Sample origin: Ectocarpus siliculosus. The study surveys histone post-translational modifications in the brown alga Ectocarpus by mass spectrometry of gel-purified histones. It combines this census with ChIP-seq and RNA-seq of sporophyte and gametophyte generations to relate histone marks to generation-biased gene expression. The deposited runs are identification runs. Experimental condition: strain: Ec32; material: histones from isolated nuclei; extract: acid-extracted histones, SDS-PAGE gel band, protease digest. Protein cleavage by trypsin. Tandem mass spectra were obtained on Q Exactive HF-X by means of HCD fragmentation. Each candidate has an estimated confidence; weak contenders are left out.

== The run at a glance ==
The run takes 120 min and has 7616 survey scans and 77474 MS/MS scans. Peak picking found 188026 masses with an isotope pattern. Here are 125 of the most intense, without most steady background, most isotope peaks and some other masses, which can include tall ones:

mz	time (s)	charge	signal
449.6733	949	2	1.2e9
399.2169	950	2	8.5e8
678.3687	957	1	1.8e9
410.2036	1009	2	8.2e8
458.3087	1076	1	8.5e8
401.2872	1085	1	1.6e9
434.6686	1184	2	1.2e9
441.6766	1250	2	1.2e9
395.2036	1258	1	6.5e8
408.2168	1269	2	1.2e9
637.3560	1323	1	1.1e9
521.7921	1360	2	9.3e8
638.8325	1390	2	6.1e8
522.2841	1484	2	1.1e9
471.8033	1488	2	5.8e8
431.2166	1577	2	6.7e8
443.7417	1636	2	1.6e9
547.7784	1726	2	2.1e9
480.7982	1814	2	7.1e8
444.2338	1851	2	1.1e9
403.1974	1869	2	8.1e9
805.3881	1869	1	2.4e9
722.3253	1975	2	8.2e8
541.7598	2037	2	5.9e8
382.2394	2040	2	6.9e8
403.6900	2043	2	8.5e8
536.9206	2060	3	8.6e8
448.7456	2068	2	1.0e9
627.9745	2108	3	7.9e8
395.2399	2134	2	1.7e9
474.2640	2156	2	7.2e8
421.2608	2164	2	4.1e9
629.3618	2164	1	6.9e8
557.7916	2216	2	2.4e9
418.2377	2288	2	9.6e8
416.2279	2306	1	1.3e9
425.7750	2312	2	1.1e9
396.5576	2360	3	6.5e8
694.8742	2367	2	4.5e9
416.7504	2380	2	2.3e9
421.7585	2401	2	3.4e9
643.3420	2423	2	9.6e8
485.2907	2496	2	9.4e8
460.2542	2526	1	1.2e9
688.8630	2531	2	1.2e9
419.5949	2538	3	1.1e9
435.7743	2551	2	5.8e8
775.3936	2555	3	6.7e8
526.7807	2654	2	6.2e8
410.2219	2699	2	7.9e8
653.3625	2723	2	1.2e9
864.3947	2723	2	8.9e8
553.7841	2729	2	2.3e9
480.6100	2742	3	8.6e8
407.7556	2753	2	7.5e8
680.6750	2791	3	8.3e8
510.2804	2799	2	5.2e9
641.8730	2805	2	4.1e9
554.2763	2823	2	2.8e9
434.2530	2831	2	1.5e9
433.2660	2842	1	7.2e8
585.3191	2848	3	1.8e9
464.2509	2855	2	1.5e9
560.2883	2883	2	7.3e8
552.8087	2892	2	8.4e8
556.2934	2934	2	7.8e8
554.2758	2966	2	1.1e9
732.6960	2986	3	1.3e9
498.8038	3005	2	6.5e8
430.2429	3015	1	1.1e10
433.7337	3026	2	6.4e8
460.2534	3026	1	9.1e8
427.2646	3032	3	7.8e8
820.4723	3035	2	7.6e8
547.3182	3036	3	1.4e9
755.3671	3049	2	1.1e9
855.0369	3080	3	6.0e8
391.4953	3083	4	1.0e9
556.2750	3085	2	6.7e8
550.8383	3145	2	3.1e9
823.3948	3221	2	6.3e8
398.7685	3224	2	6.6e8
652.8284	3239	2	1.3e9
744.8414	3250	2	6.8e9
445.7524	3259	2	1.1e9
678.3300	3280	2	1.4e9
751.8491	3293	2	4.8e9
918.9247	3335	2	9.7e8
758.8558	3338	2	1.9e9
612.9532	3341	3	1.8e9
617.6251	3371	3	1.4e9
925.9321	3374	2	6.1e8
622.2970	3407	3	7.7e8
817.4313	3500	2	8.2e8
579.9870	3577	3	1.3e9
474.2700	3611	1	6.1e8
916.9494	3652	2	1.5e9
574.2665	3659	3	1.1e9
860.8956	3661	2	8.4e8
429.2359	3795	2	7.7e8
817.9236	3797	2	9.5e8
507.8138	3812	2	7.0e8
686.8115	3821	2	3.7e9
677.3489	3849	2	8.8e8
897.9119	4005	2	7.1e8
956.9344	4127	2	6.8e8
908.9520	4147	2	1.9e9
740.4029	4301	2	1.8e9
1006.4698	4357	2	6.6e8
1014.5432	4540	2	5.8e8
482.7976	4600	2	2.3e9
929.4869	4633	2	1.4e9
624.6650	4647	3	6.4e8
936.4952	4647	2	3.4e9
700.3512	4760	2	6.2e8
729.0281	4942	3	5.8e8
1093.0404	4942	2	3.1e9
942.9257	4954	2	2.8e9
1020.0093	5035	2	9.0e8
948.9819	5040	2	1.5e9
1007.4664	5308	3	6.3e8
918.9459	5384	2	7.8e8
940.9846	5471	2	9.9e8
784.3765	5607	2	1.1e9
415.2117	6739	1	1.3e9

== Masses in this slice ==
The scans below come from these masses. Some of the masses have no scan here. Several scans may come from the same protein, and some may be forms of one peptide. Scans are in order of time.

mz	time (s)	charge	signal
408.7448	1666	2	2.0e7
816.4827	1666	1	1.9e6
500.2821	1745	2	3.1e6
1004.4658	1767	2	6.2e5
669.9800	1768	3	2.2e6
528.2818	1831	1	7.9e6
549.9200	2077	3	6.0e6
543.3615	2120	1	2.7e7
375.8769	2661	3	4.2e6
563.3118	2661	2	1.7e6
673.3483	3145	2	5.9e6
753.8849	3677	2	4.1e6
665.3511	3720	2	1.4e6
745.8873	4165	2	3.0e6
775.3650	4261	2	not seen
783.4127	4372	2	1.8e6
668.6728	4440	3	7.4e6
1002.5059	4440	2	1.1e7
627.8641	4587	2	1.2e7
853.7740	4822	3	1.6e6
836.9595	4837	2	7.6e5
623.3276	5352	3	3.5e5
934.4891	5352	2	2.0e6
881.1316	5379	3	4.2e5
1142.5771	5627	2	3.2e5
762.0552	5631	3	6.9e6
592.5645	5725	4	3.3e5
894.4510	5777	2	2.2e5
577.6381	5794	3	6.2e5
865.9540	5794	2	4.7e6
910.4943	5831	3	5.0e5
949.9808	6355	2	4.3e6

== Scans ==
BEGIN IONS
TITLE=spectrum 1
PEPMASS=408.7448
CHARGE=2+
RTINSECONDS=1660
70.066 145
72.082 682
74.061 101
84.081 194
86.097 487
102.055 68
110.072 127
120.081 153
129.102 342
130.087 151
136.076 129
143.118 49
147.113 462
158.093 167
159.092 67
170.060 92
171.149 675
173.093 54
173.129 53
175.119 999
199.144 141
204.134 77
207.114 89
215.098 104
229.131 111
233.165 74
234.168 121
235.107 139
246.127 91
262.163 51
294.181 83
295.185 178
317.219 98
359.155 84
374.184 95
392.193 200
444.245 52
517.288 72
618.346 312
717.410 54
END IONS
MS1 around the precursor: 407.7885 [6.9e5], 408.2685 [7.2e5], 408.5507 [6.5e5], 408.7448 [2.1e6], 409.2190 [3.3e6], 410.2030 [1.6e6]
Annotated peaks: 147.113 [y1], 317.219 [y3], 618.346 [y6], 717.410 [y7], 199.144 [b2], 129.102 [y1-H2O], 130.087 [y1-NH3], 171.149 [a2], 173.093 [internal TA], 359.155 [internal TAEG], 72.082 [imm V], 74.061 [imm T], 84.081 [imm K-NH3], 86.097 [imm L/I], 102.055 [imm E]
Match: VVTAEGIK
Chance of being right: 99%

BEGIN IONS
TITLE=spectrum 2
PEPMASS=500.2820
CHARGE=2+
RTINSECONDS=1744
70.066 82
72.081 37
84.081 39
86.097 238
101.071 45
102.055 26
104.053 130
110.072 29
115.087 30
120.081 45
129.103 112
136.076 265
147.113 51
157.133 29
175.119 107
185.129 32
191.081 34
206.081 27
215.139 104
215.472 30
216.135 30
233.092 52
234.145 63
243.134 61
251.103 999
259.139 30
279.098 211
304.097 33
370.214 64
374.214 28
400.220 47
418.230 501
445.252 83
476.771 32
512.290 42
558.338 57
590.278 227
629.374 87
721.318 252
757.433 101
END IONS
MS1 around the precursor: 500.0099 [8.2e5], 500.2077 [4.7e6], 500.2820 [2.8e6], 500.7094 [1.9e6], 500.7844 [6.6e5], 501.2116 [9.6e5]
Annotated peaks: 175.119 [y1], 374.214 [y3], 445.252 [y4], 558.338 [y5], 629.374 [y6], 757.433 [y7], 243.134 [b2], 215.139 [a2], 86.097 [imm L/I], 101.071 [imm Q], 102.055 [imm E]
Match: IEQALAQAR
Chance of being right: 99%

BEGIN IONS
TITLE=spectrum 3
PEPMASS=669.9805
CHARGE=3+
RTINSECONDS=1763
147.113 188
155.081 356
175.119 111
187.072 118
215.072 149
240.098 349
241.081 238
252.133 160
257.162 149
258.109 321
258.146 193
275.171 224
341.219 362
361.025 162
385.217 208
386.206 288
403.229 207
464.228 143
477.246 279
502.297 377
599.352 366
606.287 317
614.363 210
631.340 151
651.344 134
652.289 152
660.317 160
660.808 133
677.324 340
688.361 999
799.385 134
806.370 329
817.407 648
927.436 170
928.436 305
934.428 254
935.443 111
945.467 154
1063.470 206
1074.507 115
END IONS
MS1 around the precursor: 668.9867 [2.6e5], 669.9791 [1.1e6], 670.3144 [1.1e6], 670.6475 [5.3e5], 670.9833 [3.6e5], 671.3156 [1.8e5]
Annotated peaks: 147.113 [y1], 275.171 [y2], 403.229 [y3], 502.297 [y4], 631.340 [y5], 688.361 [y6], 817.407 [y7], 945.467 [y8], 1074.507 [y9], 927.436 [y16^2], 155.081 [b2], 252.133 [b3], 477.246 [b5], 606.287 [b6], 677.324 [b7], 806.370 [b8], 934.428 [b9], 1063.470 [b10], 257.162 [y2-H2O], 258.146 [y2-NH3], 385.217 [y3-H2O], 386.206 [y3-NH3], 799.385 [y7-H2O], 928.436 [y8-NH3], 464.228 [y8-H2O^2], 187.072 [internal EG], 240.098 [internal QE-H2O], 258.109 [internal QE]
Match: GPPPQEAEQEQEGEVQQK
Chance of being right: 99%

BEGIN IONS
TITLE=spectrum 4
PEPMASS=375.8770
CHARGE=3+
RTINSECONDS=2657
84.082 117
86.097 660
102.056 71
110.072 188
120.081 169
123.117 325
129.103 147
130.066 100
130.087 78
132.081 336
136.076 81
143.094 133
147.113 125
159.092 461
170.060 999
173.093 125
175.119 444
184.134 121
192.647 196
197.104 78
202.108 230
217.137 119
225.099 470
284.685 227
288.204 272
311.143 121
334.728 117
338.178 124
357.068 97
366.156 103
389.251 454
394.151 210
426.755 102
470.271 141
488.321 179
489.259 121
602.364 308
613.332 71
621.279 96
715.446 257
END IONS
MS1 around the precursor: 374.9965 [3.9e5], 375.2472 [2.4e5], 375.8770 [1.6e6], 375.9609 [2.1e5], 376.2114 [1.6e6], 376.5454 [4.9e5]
Annotated peaks: 175.119 [y1], 288.204 [y2], 389.251 [y3], 488.321 [y4], 602.364 [y5], 715.446 [y6], 426.755 [y7^2], 470.271 [y8^2], 621.279 [b5-NH3], 311.143 [b5-NH3^2], 197.104 [internal SH-CO], 225.099 [internal SH], 86.097 [imm L/I], 110.072 [imm H], 159.092 [imm W]
Match: WSHLNVTLR
Chance of being right: 99%

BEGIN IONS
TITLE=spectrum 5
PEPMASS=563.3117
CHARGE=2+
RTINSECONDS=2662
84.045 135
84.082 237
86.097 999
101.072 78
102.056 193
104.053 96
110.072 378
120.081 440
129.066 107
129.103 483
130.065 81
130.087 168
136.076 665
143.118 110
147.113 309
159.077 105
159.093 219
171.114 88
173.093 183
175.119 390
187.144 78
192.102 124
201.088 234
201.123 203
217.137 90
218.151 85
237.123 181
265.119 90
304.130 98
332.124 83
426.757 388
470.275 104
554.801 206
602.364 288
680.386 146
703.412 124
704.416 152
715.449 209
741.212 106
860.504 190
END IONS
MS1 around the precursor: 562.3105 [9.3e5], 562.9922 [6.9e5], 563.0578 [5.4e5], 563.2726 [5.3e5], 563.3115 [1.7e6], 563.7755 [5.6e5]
The same neutral mass as scan 4, at another charge and at about the same time. The peaks in common include scan 4's y1, y5, y6, y7^2 and y8^2.
Annotated peaks: 175.119 [y1], 602.364 [y5], 715.449 [y6], 426.757 [y7^2], 470.275 [y8^2], 554.801 [parent-NH3^2], 86.097 [imm L/I], 110.072 [imm H], 159.093 [imm W]
Match: WSHLNVTLR
Chance of being right: 99%

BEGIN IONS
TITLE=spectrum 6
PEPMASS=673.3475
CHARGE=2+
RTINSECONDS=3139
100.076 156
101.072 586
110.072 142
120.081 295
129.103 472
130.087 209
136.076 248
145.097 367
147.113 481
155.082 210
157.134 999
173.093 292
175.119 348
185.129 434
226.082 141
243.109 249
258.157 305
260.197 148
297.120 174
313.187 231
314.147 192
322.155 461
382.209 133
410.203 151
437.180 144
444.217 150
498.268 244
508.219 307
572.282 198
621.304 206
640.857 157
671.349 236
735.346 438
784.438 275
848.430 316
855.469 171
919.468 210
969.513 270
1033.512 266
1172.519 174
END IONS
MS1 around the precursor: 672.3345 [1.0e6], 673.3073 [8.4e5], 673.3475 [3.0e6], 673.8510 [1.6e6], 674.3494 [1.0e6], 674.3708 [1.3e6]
Annotated peaks: 175.119 [y1], 322.155 [y2], 437.180 [y3], 508.219 [y4], 621.304 [y5], 735.346 [y6], 848.430 [y7], 919.468 [y8], 1033.512 [y9], 185.129 [b2], 313.187 [b3], 498.268 [b5], 258.157 [y2-CH4SO], 444.217 [y4-CH4SO], 671.349 [y6-CH4SO], 784.438 [y7-CH4SO], 855.469 [y8-CH4SO], 969.513 [y9-CH4SO], 572.282 [y10-H2O^2], 410.203 [b4-NH3], 157.134 [a2], 243.109 [internal QN], 314.147 [internal QNA], 101.072 [imm Q]
Match: AIQNALNLADM(ox)R
Chance of being right: 99%

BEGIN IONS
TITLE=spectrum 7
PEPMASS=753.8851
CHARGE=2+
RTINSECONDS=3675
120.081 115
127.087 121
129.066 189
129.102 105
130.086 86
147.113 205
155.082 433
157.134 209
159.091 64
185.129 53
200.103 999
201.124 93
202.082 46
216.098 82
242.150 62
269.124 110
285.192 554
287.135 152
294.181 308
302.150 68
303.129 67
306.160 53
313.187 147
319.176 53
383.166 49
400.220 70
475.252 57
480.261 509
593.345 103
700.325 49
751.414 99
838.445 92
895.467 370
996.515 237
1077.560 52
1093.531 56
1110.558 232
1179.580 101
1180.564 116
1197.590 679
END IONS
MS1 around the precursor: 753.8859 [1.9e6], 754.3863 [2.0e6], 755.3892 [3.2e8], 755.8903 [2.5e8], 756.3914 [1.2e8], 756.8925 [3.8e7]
Annotated peaks: 147.113 [y1], 475.252 [y5], 1077.560 [y10], 155.082 [b2], 302.150 [b3], 129.102 [y1-H2O], 130.086 [y1-NH3], 400.220 [y4-H2O], 127.087 [a2], 120.081 [imm F]
Match: GPFQTQLLM(ox)GGVDK
Chance of being right: 90%

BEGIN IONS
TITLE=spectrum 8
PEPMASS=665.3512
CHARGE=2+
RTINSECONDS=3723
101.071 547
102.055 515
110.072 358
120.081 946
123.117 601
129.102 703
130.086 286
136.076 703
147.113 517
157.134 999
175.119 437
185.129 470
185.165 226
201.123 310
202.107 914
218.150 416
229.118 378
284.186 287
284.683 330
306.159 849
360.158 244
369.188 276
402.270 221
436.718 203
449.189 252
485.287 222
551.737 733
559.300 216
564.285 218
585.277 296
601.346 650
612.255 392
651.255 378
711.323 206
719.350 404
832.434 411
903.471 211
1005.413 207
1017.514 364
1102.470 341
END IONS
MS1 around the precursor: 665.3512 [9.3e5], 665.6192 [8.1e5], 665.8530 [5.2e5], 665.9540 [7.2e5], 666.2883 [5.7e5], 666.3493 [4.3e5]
Compared with scan 6, this peptide measures about 15.99 Da lighter. Recurring here: that scan's b2 and y1. Shifted by that mass: scan 6's y2 to 306.159, y6 to 719.350, y7 to 832.434, y8 to 903.471, y9 to 1017.514.
Annotated peaks: 175.119 [y1], 306.159 [y2], 719.350 [y6], 832.434 [y7], 903.471 [y8], 1017.514 [y9], 185.129 [b2], 564.285 [y10-H2O^2], 157.134 [a2], 101.071 [imm Q]
Match: AIQNALNLADMR
Chance of being right: 99%

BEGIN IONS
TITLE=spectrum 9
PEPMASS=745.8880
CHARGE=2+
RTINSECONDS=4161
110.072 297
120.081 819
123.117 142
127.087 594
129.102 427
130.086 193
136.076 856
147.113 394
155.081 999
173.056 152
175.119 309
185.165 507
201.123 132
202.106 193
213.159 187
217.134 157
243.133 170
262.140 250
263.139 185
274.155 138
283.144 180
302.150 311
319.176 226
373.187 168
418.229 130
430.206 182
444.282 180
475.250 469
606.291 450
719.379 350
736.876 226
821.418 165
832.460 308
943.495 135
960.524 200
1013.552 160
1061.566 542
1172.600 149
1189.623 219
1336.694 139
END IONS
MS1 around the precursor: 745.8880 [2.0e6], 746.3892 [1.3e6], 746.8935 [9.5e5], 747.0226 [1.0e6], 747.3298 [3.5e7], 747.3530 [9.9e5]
Relative to scan 7, this peptide measures about 15.99 Da lighter. Shared peaks include scan 7's b2, b3, y1 and y5. Moved by the same mass: scan 7's y10 to 1061.566.
Annotated peaks: 147.113 [y1], 262.140 [y2], 418.229 [y4], 475.250 [y5], 606.291 [y6], 719.379 [y7], 832.460 [y8], 960.524 [y9], 1061.566 [y10], 1189.623 [y11], 1336.694 [y12], 155.081 [b2], 302.150 [b3], 430.206 [b4], 129.102 [y1-H2O], 130.086 [y1-NH3], 943.495 [y9-NH3], 1172.600 [y11-NH3], 127.087 [a2], 274.155 [a3], 736.876 [parent-H2O^2], 373.187 [internal PFQ], 120.081 [imm F]
Match: GPFQTQLLMGGVDK
Chance of being right: 99%

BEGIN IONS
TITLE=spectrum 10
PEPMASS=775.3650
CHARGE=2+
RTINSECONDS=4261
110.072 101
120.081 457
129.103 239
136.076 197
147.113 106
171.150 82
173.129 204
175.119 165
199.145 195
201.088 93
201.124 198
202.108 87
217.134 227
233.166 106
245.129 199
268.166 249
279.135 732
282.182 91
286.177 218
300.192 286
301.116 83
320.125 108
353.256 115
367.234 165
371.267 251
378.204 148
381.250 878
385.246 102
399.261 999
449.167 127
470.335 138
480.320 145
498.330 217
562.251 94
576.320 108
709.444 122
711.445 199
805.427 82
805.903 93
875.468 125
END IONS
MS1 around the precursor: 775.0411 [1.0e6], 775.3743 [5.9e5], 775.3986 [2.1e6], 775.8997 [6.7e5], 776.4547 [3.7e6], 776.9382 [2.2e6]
Annotated peaks: none made
Match: unknown

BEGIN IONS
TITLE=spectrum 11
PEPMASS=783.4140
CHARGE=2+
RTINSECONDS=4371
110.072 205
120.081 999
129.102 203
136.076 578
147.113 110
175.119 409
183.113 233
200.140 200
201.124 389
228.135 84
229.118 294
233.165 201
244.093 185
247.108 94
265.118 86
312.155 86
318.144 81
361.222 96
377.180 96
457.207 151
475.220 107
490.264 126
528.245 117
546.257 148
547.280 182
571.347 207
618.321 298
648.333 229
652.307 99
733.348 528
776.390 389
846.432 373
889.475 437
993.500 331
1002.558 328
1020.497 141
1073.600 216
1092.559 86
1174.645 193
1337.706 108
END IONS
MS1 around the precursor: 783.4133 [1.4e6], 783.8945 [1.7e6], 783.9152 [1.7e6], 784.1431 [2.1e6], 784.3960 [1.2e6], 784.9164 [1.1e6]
Annotated peaks: 175.119 [y1], 377.180 [y3], 490.264 [y4], 547.280 [y5], 648.333 [y6], 776.390 [y7], 889.475 [y8], 1002.558 [y9], 1073.600 [y10], 1174.645 [y11], 1337.706 [y12], 229.118 [b2], 475.220 [b4-H2O], 546.257 [b5-H2O], 201.124 [a2], 247.108 [internal YT-H2O], 265.118 [internal YT], 136.076 [imm Y]
Match: EVYTALLQTGLSDR
Chance of being right: 99%
Further peaks fit a co-eluting peptide: DQASHLYTLHVKPDGTFEVFIDQESVR, charge 4, m/z 783.64; its peaks: 244.093 [b2], 361.222 [y3], 618.321 [y5], 652.307 [b6], 733.348 [y6], 846.432 [y7], 993.500 [y8]

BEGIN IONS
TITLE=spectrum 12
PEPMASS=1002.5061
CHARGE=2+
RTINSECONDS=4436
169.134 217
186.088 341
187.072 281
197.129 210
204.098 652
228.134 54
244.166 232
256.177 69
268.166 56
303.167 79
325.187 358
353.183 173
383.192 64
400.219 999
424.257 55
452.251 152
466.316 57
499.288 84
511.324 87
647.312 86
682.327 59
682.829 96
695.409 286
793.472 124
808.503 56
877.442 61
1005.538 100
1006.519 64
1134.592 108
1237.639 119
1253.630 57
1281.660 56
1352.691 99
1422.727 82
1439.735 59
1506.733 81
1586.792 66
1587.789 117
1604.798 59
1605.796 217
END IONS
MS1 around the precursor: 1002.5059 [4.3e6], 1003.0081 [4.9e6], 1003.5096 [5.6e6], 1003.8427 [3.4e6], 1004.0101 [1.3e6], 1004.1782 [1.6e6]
Annotated peaks: 204.098 [y2], 303.167 [y3], 400.219 [y4], 499.288 [y5], 353.183 [b4], 877.442 [b10], 1604.798 [b19], 186.088 [y2-H2O], 187.072 [y2-NH3], 383.192 [y4-NH3], 1422.727 [y17-NH3], 1586.792 [b19-H2O], 325.187 [a4], 169.134 [internal VP-CO], 197.129 [internal VP], 228.134 [internal VQ], 268.166 [internal AVP], 424.257 [internal VPVQ], 1587.789 [b19-H2O 13C]
Match: GPPTPDLGAAGASAEAAAVPVQG
Chance of being right: 90%

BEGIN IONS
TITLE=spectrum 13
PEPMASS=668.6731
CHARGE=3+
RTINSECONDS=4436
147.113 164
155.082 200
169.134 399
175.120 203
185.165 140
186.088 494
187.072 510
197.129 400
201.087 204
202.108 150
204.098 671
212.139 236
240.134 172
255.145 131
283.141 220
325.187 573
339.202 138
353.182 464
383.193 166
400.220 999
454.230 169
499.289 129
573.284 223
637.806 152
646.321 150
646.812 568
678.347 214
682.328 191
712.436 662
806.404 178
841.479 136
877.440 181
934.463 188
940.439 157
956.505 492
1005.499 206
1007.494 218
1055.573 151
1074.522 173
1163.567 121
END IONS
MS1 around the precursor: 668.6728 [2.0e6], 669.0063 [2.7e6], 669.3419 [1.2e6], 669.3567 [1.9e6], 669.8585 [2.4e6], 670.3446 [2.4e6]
Same neutral mass as scan 12, at another charge and at about the same time. Shared peaks include scan 12's b4, b10, y2, y4 and y5.
Annotated peaks: 204.098 [y2], 400.220 [y4], 499.289 [y5], 155.082 [b2], 353.182 [b4], 678.347 [b7], 806.404 [b9], 877.440 [b10], 934.463 [b11], 1005.499 [b12], 1163.567 [b14], 186.088 [y2-H2O], 187.072 [y2-NH3], 383.193 [y4-NH3], 1074.522 [b13-H2O], 325.187 [a4], 339.202 [internal AAVP], 454.230 [internal PDLGA]
Match: GPPTPDLGAAGASAEAAAVPVQG
Chance of being right: 99%

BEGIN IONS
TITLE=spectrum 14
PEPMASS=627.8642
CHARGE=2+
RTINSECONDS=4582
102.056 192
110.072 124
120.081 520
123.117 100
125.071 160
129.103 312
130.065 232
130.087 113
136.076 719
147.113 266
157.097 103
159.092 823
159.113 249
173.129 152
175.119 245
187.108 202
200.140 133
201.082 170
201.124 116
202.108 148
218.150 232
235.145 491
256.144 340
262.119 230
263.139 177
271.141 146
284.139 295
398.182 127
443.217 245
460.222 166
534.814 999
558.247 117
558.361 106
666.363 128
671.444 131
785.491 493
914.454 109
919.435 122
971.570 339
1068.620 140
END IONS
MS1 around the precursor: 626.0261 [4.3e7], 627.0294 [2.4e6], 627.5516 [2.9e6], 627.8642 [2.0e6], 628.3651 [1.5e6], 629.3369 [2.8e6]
Annotated peaks: 147.113 [y1], 218.150 [y2], 558.361 [y5], 671.444 [y6], 785.491 [y7], 971.570 [y8], 1068.620 [y9], 534.814 [y9^2], 187.108 [b2], 129.103 [y1-H2O], 130.087 [y1-NH3], 200.140 [y2-H2O], 201.124 [y2-NH3], 159.113 [a2], 256.144 [internal PW-CO], 284.139 [internal PW], 398.182 [internal PWN], 159.092 [imm W]
Match: VSPWNLNLLAK
Chance of being right: 99%

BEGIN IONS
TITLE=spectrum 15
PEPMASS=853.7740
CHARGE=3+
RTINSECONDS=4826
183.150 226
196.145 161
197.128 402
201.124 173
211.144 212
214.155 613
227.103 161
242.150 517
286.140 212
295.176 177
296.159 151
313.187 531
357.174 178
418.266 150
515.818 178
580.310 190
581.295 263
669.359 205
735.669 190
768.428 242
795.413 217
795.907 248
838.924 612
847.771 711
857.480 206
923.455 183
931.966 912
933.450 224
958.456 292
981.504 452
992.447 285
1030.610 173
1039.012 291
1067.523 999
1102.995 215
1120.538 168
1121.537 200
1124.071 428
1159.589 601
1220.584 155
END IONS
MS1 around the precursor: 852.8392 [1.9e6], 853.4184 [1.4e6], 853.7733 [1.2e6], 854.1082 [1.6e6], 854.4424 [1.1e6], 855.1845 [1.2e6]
Annotated peaks: 418.266 [y4], 515.818 [y9^2], 795.413 [y15^2], 838.924 [y16^2], 931.966 [y17^2], 981.504 [y18^2], 1039.012 [y19^2], 1067.523 [y20^2], 1124.071 [y21^2], 1159.589 [y22^2], 242.150 [b2], 313.187 [b3], 201.124 [y4-NH3^2], 923.455 [y17-NH3^2], 295.176 [b3-H2O], 296.159 [b3-NH3], 580.310 [b6-H2O], 581.295 [b6-NH3], 214.155 [a2], 847.771 [parent-H2O^3], 286.140 [internal LGD], 357.174 [internal ALGD], 795.907 [y15^2 13C]
Match: QLALGDVWSSGNEGDLREITTGLK
Chance of being right: 90%

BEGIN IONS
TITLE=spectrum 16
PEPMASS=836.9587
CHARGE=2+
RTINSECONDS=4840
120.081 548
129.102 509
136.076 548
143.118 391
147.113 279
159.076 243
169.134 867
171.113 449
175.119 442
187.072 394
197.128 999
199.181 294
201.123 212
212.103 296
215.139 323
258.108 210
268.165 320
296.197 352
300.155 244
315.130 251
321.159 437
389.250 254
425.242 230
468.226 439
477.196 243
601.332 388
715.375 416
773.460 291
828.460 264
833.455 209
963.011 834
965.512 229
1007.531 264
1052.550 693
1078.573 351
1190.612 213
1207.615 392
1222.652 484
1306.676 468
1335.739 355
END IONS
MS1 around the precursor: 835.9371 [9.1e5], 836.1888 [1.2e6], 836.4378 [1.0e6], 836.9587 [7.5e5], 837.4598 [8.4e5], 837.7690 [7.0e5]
Annotated peaks: 147.113 [y1], 321.159 [y2], 468.226 [y3], 1007.531 [y8], 1078.573 [y9], 1207.615 [y10], 1306.676 [y11], 171.113 [b2], 268.165 [b3], 129.102 [y1-H2O], 833.455 [b9-H2O], 1335.739 [b13-NH3], 143.118 [a2], 296.197 [internal PVV], 300.155 [internal VEA], 315.130 [internal EAN], 425.242 [internal PVVE], 120.081 [imm F]
Match: GLPVVEANAQLLFC(pam)K
Chance of being right: 90%

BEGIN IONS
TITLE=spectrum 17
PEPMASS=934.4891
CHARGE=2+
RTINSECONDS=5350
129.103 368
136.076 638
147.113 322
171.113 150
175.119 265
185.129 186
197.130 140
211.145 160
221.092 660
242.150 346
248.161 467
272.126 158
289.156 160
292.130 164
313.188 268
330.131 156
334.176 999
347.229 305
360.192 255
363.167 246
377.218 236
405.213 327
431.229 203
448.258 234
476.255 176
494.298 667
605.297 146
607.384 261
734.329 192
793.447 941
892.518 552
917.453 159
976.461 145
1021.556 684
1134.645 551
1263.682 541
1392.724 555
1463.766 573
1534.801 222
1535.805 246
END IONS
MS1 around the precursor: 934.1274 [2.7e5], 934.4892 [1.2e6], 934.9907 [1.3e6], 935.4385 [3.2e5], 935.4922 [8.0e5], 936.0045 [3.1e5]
Annotated peaks: 147.113 [y1], 248.161 [y2], 347.229 [y3], 494.298 [y4], 607.384 [y5], 793.447 [y7], 892.518 [y8], 1021.556 [y9], 1134.645 [y10], 1263.682 [y11], 1392.724 [y12], 1463.766 [y13], 1534.801 [y14], 221.092 [b2], 334.176 [b3], 405.213 [b4], 476.255 [b5], 605.297 [b6], 734.329 [b7], 976.461 [b9], 129.103 [y1-H2O], 377.218 [a4], 448.258 [a5], 171.113 [internal GL], 185.129 [internal LA], 242.150 [internal GLA], 272.126 [internal AAE], 313.188 [internal GLAA], 330.131 [internal AEE], 136.076 [imm Y], 1535.805 [y14 13C]
Match: YGLAAEELEVGEIFVTK
Chance of being right: 99%

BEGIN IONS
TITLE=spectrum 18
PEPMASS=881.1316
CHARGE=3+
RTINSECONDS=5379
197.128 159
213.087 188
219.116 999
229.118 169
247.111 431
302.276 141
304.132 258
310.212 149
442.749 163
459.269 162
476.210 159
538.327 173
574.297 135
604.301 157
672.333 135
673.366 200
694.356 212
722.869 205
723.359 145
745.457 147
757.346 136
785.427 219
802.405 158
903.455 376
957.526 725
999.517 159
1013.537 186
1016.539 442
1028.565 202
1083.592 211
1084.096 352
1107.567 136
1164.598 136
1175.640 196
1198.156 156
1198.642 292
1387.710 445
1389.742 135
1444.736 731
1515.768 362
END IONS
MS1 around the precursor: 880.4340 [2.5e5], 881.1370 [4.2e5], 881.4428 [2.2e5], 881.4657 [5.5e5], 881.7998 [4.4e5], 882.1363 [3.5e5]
Annotated peaks: 745.457 [y6], 957.526 [y8], 1028.565 [y9], 1175.640 [y10], 1387.710 [y12], 694.356 [y12^2], 1444.736 [y13], 722.869 [y13^2], 1515.768 [y14], 1083.592 [y20^2], 1198.156 [y23^2], 247.111 [b2], 304.132 [b3], 672.333 [b7], 785.427 [b8], 1013.537 [b10], 219.116 [a2], 197.128 [internal PV], 213.087 [internal PD], 229.118 [internal VE], 310.212 [internal PVL], 538.327 [internal PVLVE], 1084.096 [y20^2 13C]
Match: M(ox)VGATPVLVELAGPDFAPDLDKLEK
Chance of being right: 99%

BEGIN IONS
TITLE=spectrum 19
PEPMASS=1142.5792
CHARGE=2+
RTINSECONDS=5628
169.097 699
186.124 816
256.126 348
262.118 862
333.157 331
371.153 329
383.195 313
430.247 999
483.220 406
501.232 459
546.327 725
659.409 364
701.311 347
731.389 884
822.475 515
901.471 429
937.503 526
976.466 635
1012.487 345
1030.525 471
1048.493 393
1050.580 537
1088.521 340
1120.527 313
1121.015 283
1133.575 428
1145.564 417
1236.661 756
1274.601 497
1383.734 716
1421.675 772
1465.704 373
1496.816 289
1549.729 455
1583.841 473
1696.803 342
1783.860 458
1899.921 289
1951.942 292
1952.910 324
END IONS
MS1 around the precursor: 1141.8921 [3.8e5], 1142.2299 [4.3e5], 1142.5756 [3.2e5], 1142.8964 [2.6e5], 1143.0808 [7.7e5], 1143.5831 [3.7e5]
Annotated peaks: 546.327 [y5], 659.409 [y6], 822.475 [y7], 937.503 [y8], 1050.580 [y9], 1236.661 [y10], 1383.734 [y11], 1496.816 [y12], 1583.841 [y13], 501.232 [b5], 701.311 [b7], 1048.493 [b10], 483.220 [b5-H2O], 1133.575 [parent-H2O^2]
Match: EAGKDEASLFWLDYLGTLQK
Chance of being right: 99%
Further peaks fit a co-eluting peptide: FNAPASFQFEDEGIGPFPWK, charge 2, m/z 1142.55; its peaks: 262.118 [b2], 333.157 [b3], 430.247 [y3], 731.389 [y6], 1145.564 [y10], 1274.601 [y11], 1421.675 [y12], 1549.729 [y13], 1696.803 [y14]

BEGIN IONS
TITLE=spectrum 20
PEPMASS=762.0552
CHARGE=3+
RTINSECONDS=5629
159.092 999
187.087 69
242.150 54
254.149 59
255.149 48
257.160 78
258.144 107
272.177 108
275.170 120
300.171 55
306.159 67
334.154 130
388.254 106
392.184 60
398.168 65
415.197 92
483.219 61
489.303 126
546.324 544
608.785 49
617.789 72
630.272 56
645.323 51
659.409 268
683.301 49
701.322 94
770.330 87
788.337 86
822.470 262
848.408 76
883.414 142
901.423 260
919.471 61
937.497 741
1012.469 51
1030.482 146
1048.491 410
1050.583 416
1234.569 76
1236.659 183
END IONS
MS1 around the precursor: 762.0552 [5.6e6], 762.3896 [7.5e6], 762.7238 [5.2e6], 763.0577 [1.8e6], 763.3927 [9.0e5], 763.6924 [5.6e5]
The same neutral mass as scan 19, at another charge and at about the same time. The peaks in common include that scan's b10, y5, y6, y7, y8, y9 and y10.
Annotated peaks: 275.170 [y2], 388.254 [y3], 489.303 [y4], 546.324 [y5], 659.409 [y6], 822.470 [y7], 937.497 [y8], 1050.583 [y9], 1236.659 [y10], 630.272 [b6], 788.337 [b8], 901.423 [b9], 1048.491 [b10], 1234.569 [b11], 617.789 [b11^2], 257.160 [y2-H2O], 258.144 [y2-NH3], 483.219 [b5-H2O], 683.301 [b7-H2O], 770.330 [b8-H2O], 883.414 [b9-H2O], 1030.482 [b10-H2O], 608.785 [b11-H2O^2], 242.150 [internal LQ], 272.177 [internal WL-CO], 300.171 [internal WL], 306.159 [internal FW-CO], 334.154 [internal FW], 392.184 [internal LDY], 415.197 [internal WLD], 159.092 [imm W]
Match: EAGKDEASLFWLDYLGTLQK
Chance of being right: 99%

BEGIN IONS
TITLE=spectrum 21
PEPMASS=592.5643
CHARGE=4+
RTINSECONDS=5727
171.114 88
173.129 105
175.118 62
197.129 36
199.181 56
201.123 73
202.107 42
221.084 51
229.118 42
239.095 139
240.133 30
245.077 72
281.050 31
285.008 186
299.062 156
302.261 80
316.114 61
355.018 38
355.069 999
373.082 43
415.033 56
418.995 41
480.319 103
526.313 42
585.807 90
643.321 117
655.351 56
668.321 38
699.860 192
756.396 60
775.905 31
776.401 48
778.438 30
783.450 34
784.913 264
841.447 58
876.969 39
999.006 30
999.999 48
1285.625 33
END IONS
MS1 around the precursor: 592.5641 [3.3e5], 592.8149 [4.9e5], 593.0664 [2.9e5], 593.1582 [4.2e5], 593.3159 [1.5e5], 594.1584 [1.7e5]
Annotated peaks: 175.118 [y1], 526.313 [y4], 655.351 [y5], 783.450 [y6], 585.807 [y9^2], 1285.625 [y10], 643.321 [y10^2], 699.860 [y11^2], 756.396 [y12^2], 784.913 [y13^2], 841.447 [y14^2], 876.969 [y15^2], 999.006 [y17^2], 171.114 [b2], 775.905 [y13-H2O^2], 776.401 [y13-NH3^2], 240.133 [b3-H2O], 668.321 [b7-H2O], 316.114 [internal DEA]
Match: GLSLDEALGIIDNC(cam)IKELHTR
Chance of being right: 99%

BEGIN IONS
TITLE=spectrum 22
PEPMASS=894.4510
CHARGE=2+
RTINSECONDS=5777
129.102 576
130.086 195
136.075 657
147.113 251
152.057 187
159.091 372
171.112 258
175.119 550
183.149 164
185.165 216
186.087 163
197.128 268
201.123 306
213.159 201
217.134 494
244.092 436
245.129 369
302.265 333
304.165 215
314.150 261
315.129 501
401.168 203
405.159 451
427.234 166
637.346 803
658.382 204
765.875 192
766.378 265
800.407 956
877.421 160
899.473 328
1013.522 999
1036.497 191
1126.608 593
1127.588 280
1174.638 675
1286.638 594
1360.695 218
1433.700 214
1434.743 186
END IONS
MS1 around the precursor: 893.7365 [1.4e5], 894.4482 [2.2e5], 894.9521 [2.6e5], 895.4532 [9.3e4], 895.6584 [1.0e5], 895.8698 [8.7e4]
Annotated peaks: 175.119 [y1], 637.346 [y5], 800.407 [y6], 899.473 [y7], 1013.522 [y8], 1126.608 [y9], 1286.638 [y10], 1433.700 [y11], 765.875 [y12^2], 171.112 [b2], 217.134 [internal PF-CO], 245.129 [internal PF], 405.159 [internal PFC(cam)], 136.075 [imm Y], 766.378 [y12^2 13C]
Match: IGSPFC(cam)INVYPFFAR
Chance of being right: 99%

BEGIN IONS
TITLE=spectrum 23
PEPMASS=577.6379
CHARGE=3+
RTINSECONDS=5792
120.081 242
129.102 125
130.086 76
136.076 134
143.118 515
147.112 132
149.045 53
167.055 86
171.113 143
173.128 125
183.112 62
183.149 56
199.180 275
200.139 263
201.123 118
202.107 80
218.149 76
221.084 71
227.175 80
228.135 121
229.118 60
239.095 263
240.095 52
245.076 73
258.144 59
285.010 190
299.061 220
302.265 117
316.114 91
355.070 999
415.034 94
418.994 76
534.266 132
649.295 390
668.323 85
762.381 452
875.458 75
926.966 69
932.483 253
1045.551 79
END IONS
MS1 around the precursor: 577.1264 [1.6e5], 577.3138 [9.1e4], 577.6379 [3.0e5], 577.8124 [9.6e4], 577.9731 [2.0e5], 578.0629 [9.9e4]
Relative to scan 21, the neutral mass is about 636.34 Da lighter. Recurring here: scan 21's b2. Moved by the same mass: that scan's y6 to 147.112 (y1 here), y10 to 649.295 (y5 here).
Annotated peaks: 147.112 [y1], 534.266 [y4], 649.295 [y5], 762.381 [y6], 875.458 [y7], 932.483 [y8], 1045.551 [y9], 171.113 [b2], 258.144 [b3], 129.102 [y1-H2O], 130.086 [y1-NH3], 202.107 [y3-NH3^2], 668.323 [b7-H2O], 143.118 [a2], 316.114 [internal DEA]
Match: GLSLDEALGIIDNC(cam)IK
Chance of being right: 99%

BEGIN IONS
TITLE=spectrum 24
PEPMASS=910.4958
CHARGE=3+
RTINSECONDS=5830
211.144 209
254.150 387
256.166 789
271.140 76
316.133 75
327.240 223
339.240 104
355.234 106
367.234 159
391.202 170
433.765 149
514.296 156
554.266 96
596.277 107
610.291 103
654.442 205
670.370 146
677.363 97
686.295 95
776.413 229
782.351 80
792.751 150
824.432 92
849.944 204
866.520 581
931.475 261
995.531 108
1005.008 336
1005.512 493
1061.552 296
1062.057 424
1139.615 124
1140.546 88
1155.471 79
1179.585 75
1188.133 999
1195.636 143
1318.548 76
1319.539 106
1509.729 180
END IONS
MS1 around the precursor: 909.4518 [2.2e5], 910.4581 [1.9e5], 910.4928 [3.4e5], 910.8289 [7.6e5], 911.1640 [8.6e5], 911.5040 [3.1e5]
Annotated peaks: 654.442 [y5], 866.520 [y7], 433.765 [y7^2], 670.370 [y12^2], 776.413 [y14^2], 849.944 [y15^2], 931.475 [y16^2], 1005.008 [y17^2], 1061.552 [y18^2], 1188.133 [y21^2], 256.166 [b3], 355.234 [b4], 327.240 [a4], 211.144 [internal PL], 254.150 [internal VPG], 367.234 [internal PGVI], 677.363 [internal PGVIFY], 1005.512 [y17^2 13C], 1062.057 [y18^2 13C]
Match: VGVVPGVIFYFPDSTGIDPDRPLLR
Chance of being right: 90%

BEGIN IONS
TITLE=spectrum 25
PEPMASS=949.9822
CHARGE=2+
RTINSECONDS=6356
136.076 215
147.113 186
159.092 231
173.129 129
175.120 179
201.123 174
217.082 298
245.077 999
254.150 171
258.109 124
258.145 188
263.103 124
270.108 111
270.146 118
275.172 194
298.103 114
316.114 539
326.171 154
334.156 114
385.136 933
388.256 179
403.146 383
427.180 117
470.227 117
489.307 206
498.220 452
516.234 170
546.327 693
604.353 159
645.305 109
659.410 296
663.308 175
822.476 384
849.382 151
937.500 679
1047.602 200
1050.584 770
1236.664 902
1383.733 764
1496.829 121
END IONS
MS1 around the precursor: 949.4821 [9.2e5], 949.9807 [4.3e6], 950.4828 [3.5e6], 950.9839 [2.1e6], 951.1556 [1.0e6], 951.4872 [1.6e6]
Relative to scan 20, the neutral mass is about 385.19 Da lighter. The peaks in common include that scan's y3, y4, y5, y6, y7, y8, y9 and y10. Shifted by that mass: scan 20's b6 to 245.077 (b2 here), b8 to 403.146 (b4 here), b9 to 516.234 (b5 here), b11 to 849.382 (b7 here).
Annotated peaks: 147.113 [y1], 275.172 [y2], 388.256 [y3], 489.307 [y4], 546.327 [y5], 659.410 [y6], 822.476 [y7], 937.500 [y8], 1050.584 [y9], 1236.664 [y10], 1383.733 [y11], 1496.829 [y12], 245.077 [b2], 316.114 [b3], 403.146 [b4], 516.234 [b5], 849.382 [b7], 258.145 [y2-NH3], 298.103 [b3-H2O], 385.136 [b4-H2O], 498.220 [b5-H2O], 217.082 [a2], 173.129 [internal SL-CO], 201.123 [internal SL], 334.156 [internal FW], 136.076 [imm Y], 159.092 [imm W]
Match: DEASLFWLDYLGTLQK
Chance of being right: 99%

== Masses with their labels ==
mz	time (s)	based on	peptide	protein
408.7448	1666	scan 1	VVTAEGIK	Proteasome subunit beta (D8LF06)
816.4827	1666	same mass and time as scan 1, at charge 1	VVTAEGIK	Proteasome subunit beta (D8LF06)
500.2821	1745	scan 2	IEQALAQAR	Endo-1,3-beta-glucanase, family GH17 (D8LDW7)
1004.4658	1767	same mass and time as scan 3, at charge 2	GPPPQEAEQEQEGEVQQK	50S ribosomal protein L22 (D8LI12)
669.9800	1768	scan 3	GPPPQEAEQEQEGEVQQK	50S ribosomal protein L22 (D8LI12)
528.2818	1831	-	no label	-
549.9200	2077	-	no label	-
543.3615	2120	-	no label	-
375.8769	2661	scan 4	WSHLNVTLR	50S ribosomal protein L22 (D8LI12)
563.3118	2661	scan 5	WSHLNVTLR	50S ribosomal protein L22 (D8LI12)
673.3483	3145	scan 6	AIQNALNLADM(ox)R	50S ribosomal protein L22 (D8LI12)
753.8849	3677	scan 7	GPFQTQLLM(ox)GGVDK	Proteasome subunit beta (D8LF06)
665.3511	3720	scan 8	AIQNALNLADMR	50S ribosomal protein L22 (D8LI12)
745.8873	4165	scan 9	GPFQTQLLMGGVDK	Proteasome subunit beta (D8LF06)
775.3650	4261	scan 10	no label	-
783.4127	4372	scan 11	EVYTALLQTGLSDR	Endo-1,3-beta-glucanase, family GH17 (D8LDW7)
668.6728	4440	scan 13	GPPTPDLGAAGASAEAAAVPVQG	Proteasome subunit beta (D8LF06)
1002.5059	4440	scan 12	GPPTPDLGAAGASAEAAAVPVQG	Proteasome subunit beta (D8LF06)
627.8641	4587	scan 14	VSPWNLNLLAK	50S ribosomal protein L22 (D8LI12)
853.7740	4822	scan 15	QLALGDVWSSGNEGDLREITTGLK	50S ribosomal protein L22 (D8LI12)
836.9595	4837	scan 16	GLPVVEANAQLLFC(pam)K	50S ribosomal protein L22 (D8LI12)
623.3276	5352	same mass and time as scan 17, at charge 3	YGLAAEELEVGEIFVTK	50S ribosomal protein L22 (D8LI12)
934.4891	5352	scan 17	YGLAAEELEVGEIFVTK	50S ribosomal protein L22 (D8LI12)
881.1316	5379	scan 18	M(ox)VGATPVLVELAGPDFAPDLDKLEK	Aspartate Aminotransferase (D7FQ50)
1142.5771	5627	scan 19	EAGKDEASLFWLDYLGTLQK	Proteasome subunit beta (D8LF06)
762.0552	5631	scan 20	EAGKDEASLFWLDYLGTLQK	Proteasome subunit beta (D8LF06)
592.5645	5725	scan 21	GLSLDEALGIIDNC(cam)IKELHTR	Proteasome subunit beta (D8LF06)
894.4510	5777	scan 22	IGSPFC(cam)INVYPFFAR	Endo-1,3-beta-glucanase, family GH17 (D8LDW7)
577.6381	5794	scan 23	GLSLDEALGIIDNC(cam)IK	Proteasome subunit beta (D8LF06)
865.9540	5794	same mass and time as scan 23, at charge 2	GLSLDEALGIIDNC(cam)IK	Proteasome subunit beta (D8LF06)
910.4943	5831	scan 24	VGVVPGVIFYFPDSTGIDPDRPLLR	Aspartate Aminotransferase (D7FQ50)
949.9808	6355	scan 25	DEASLFWLDYLGTLQK	Proteasome subunit beta (D8LF06)

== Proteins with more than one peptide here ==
- Scans 1, 7, 9, 12, 13, 19, 20, 21, 23 and 25: 7 peptides of Proteasome subunit beta (Esi_0014_0173, D8LF06). These scans cover residues 95-108, 110-129, 153-173, 185-192 and 196-218 of its 218 residues.
- Scans 2, 11 and 22: 3 peptides of Endo-1,3-beta-glucanase, family GH17 (Esi_0128_0015, D8LDW7). These scans cover residues 20-28, 126-139 and 180-194 of its 324 residues.
- Scans 3, 4, 5, 6, 8, 14, 15, 16 and 17: 7 peptides of 50S ribosomal protein L22 (Esi_0201_0001, D8LI12). These scans cover residues 10-51, 55-65, 69-83, 93-121 and 143-151 of its 192 residues.
- Scans 18 and 24: 2 peptides of Aspartate Aminotransferase (Esi_0002_0157, D7FQ50). These scans cover residues 154-178 and 366-390 of its 416 residues.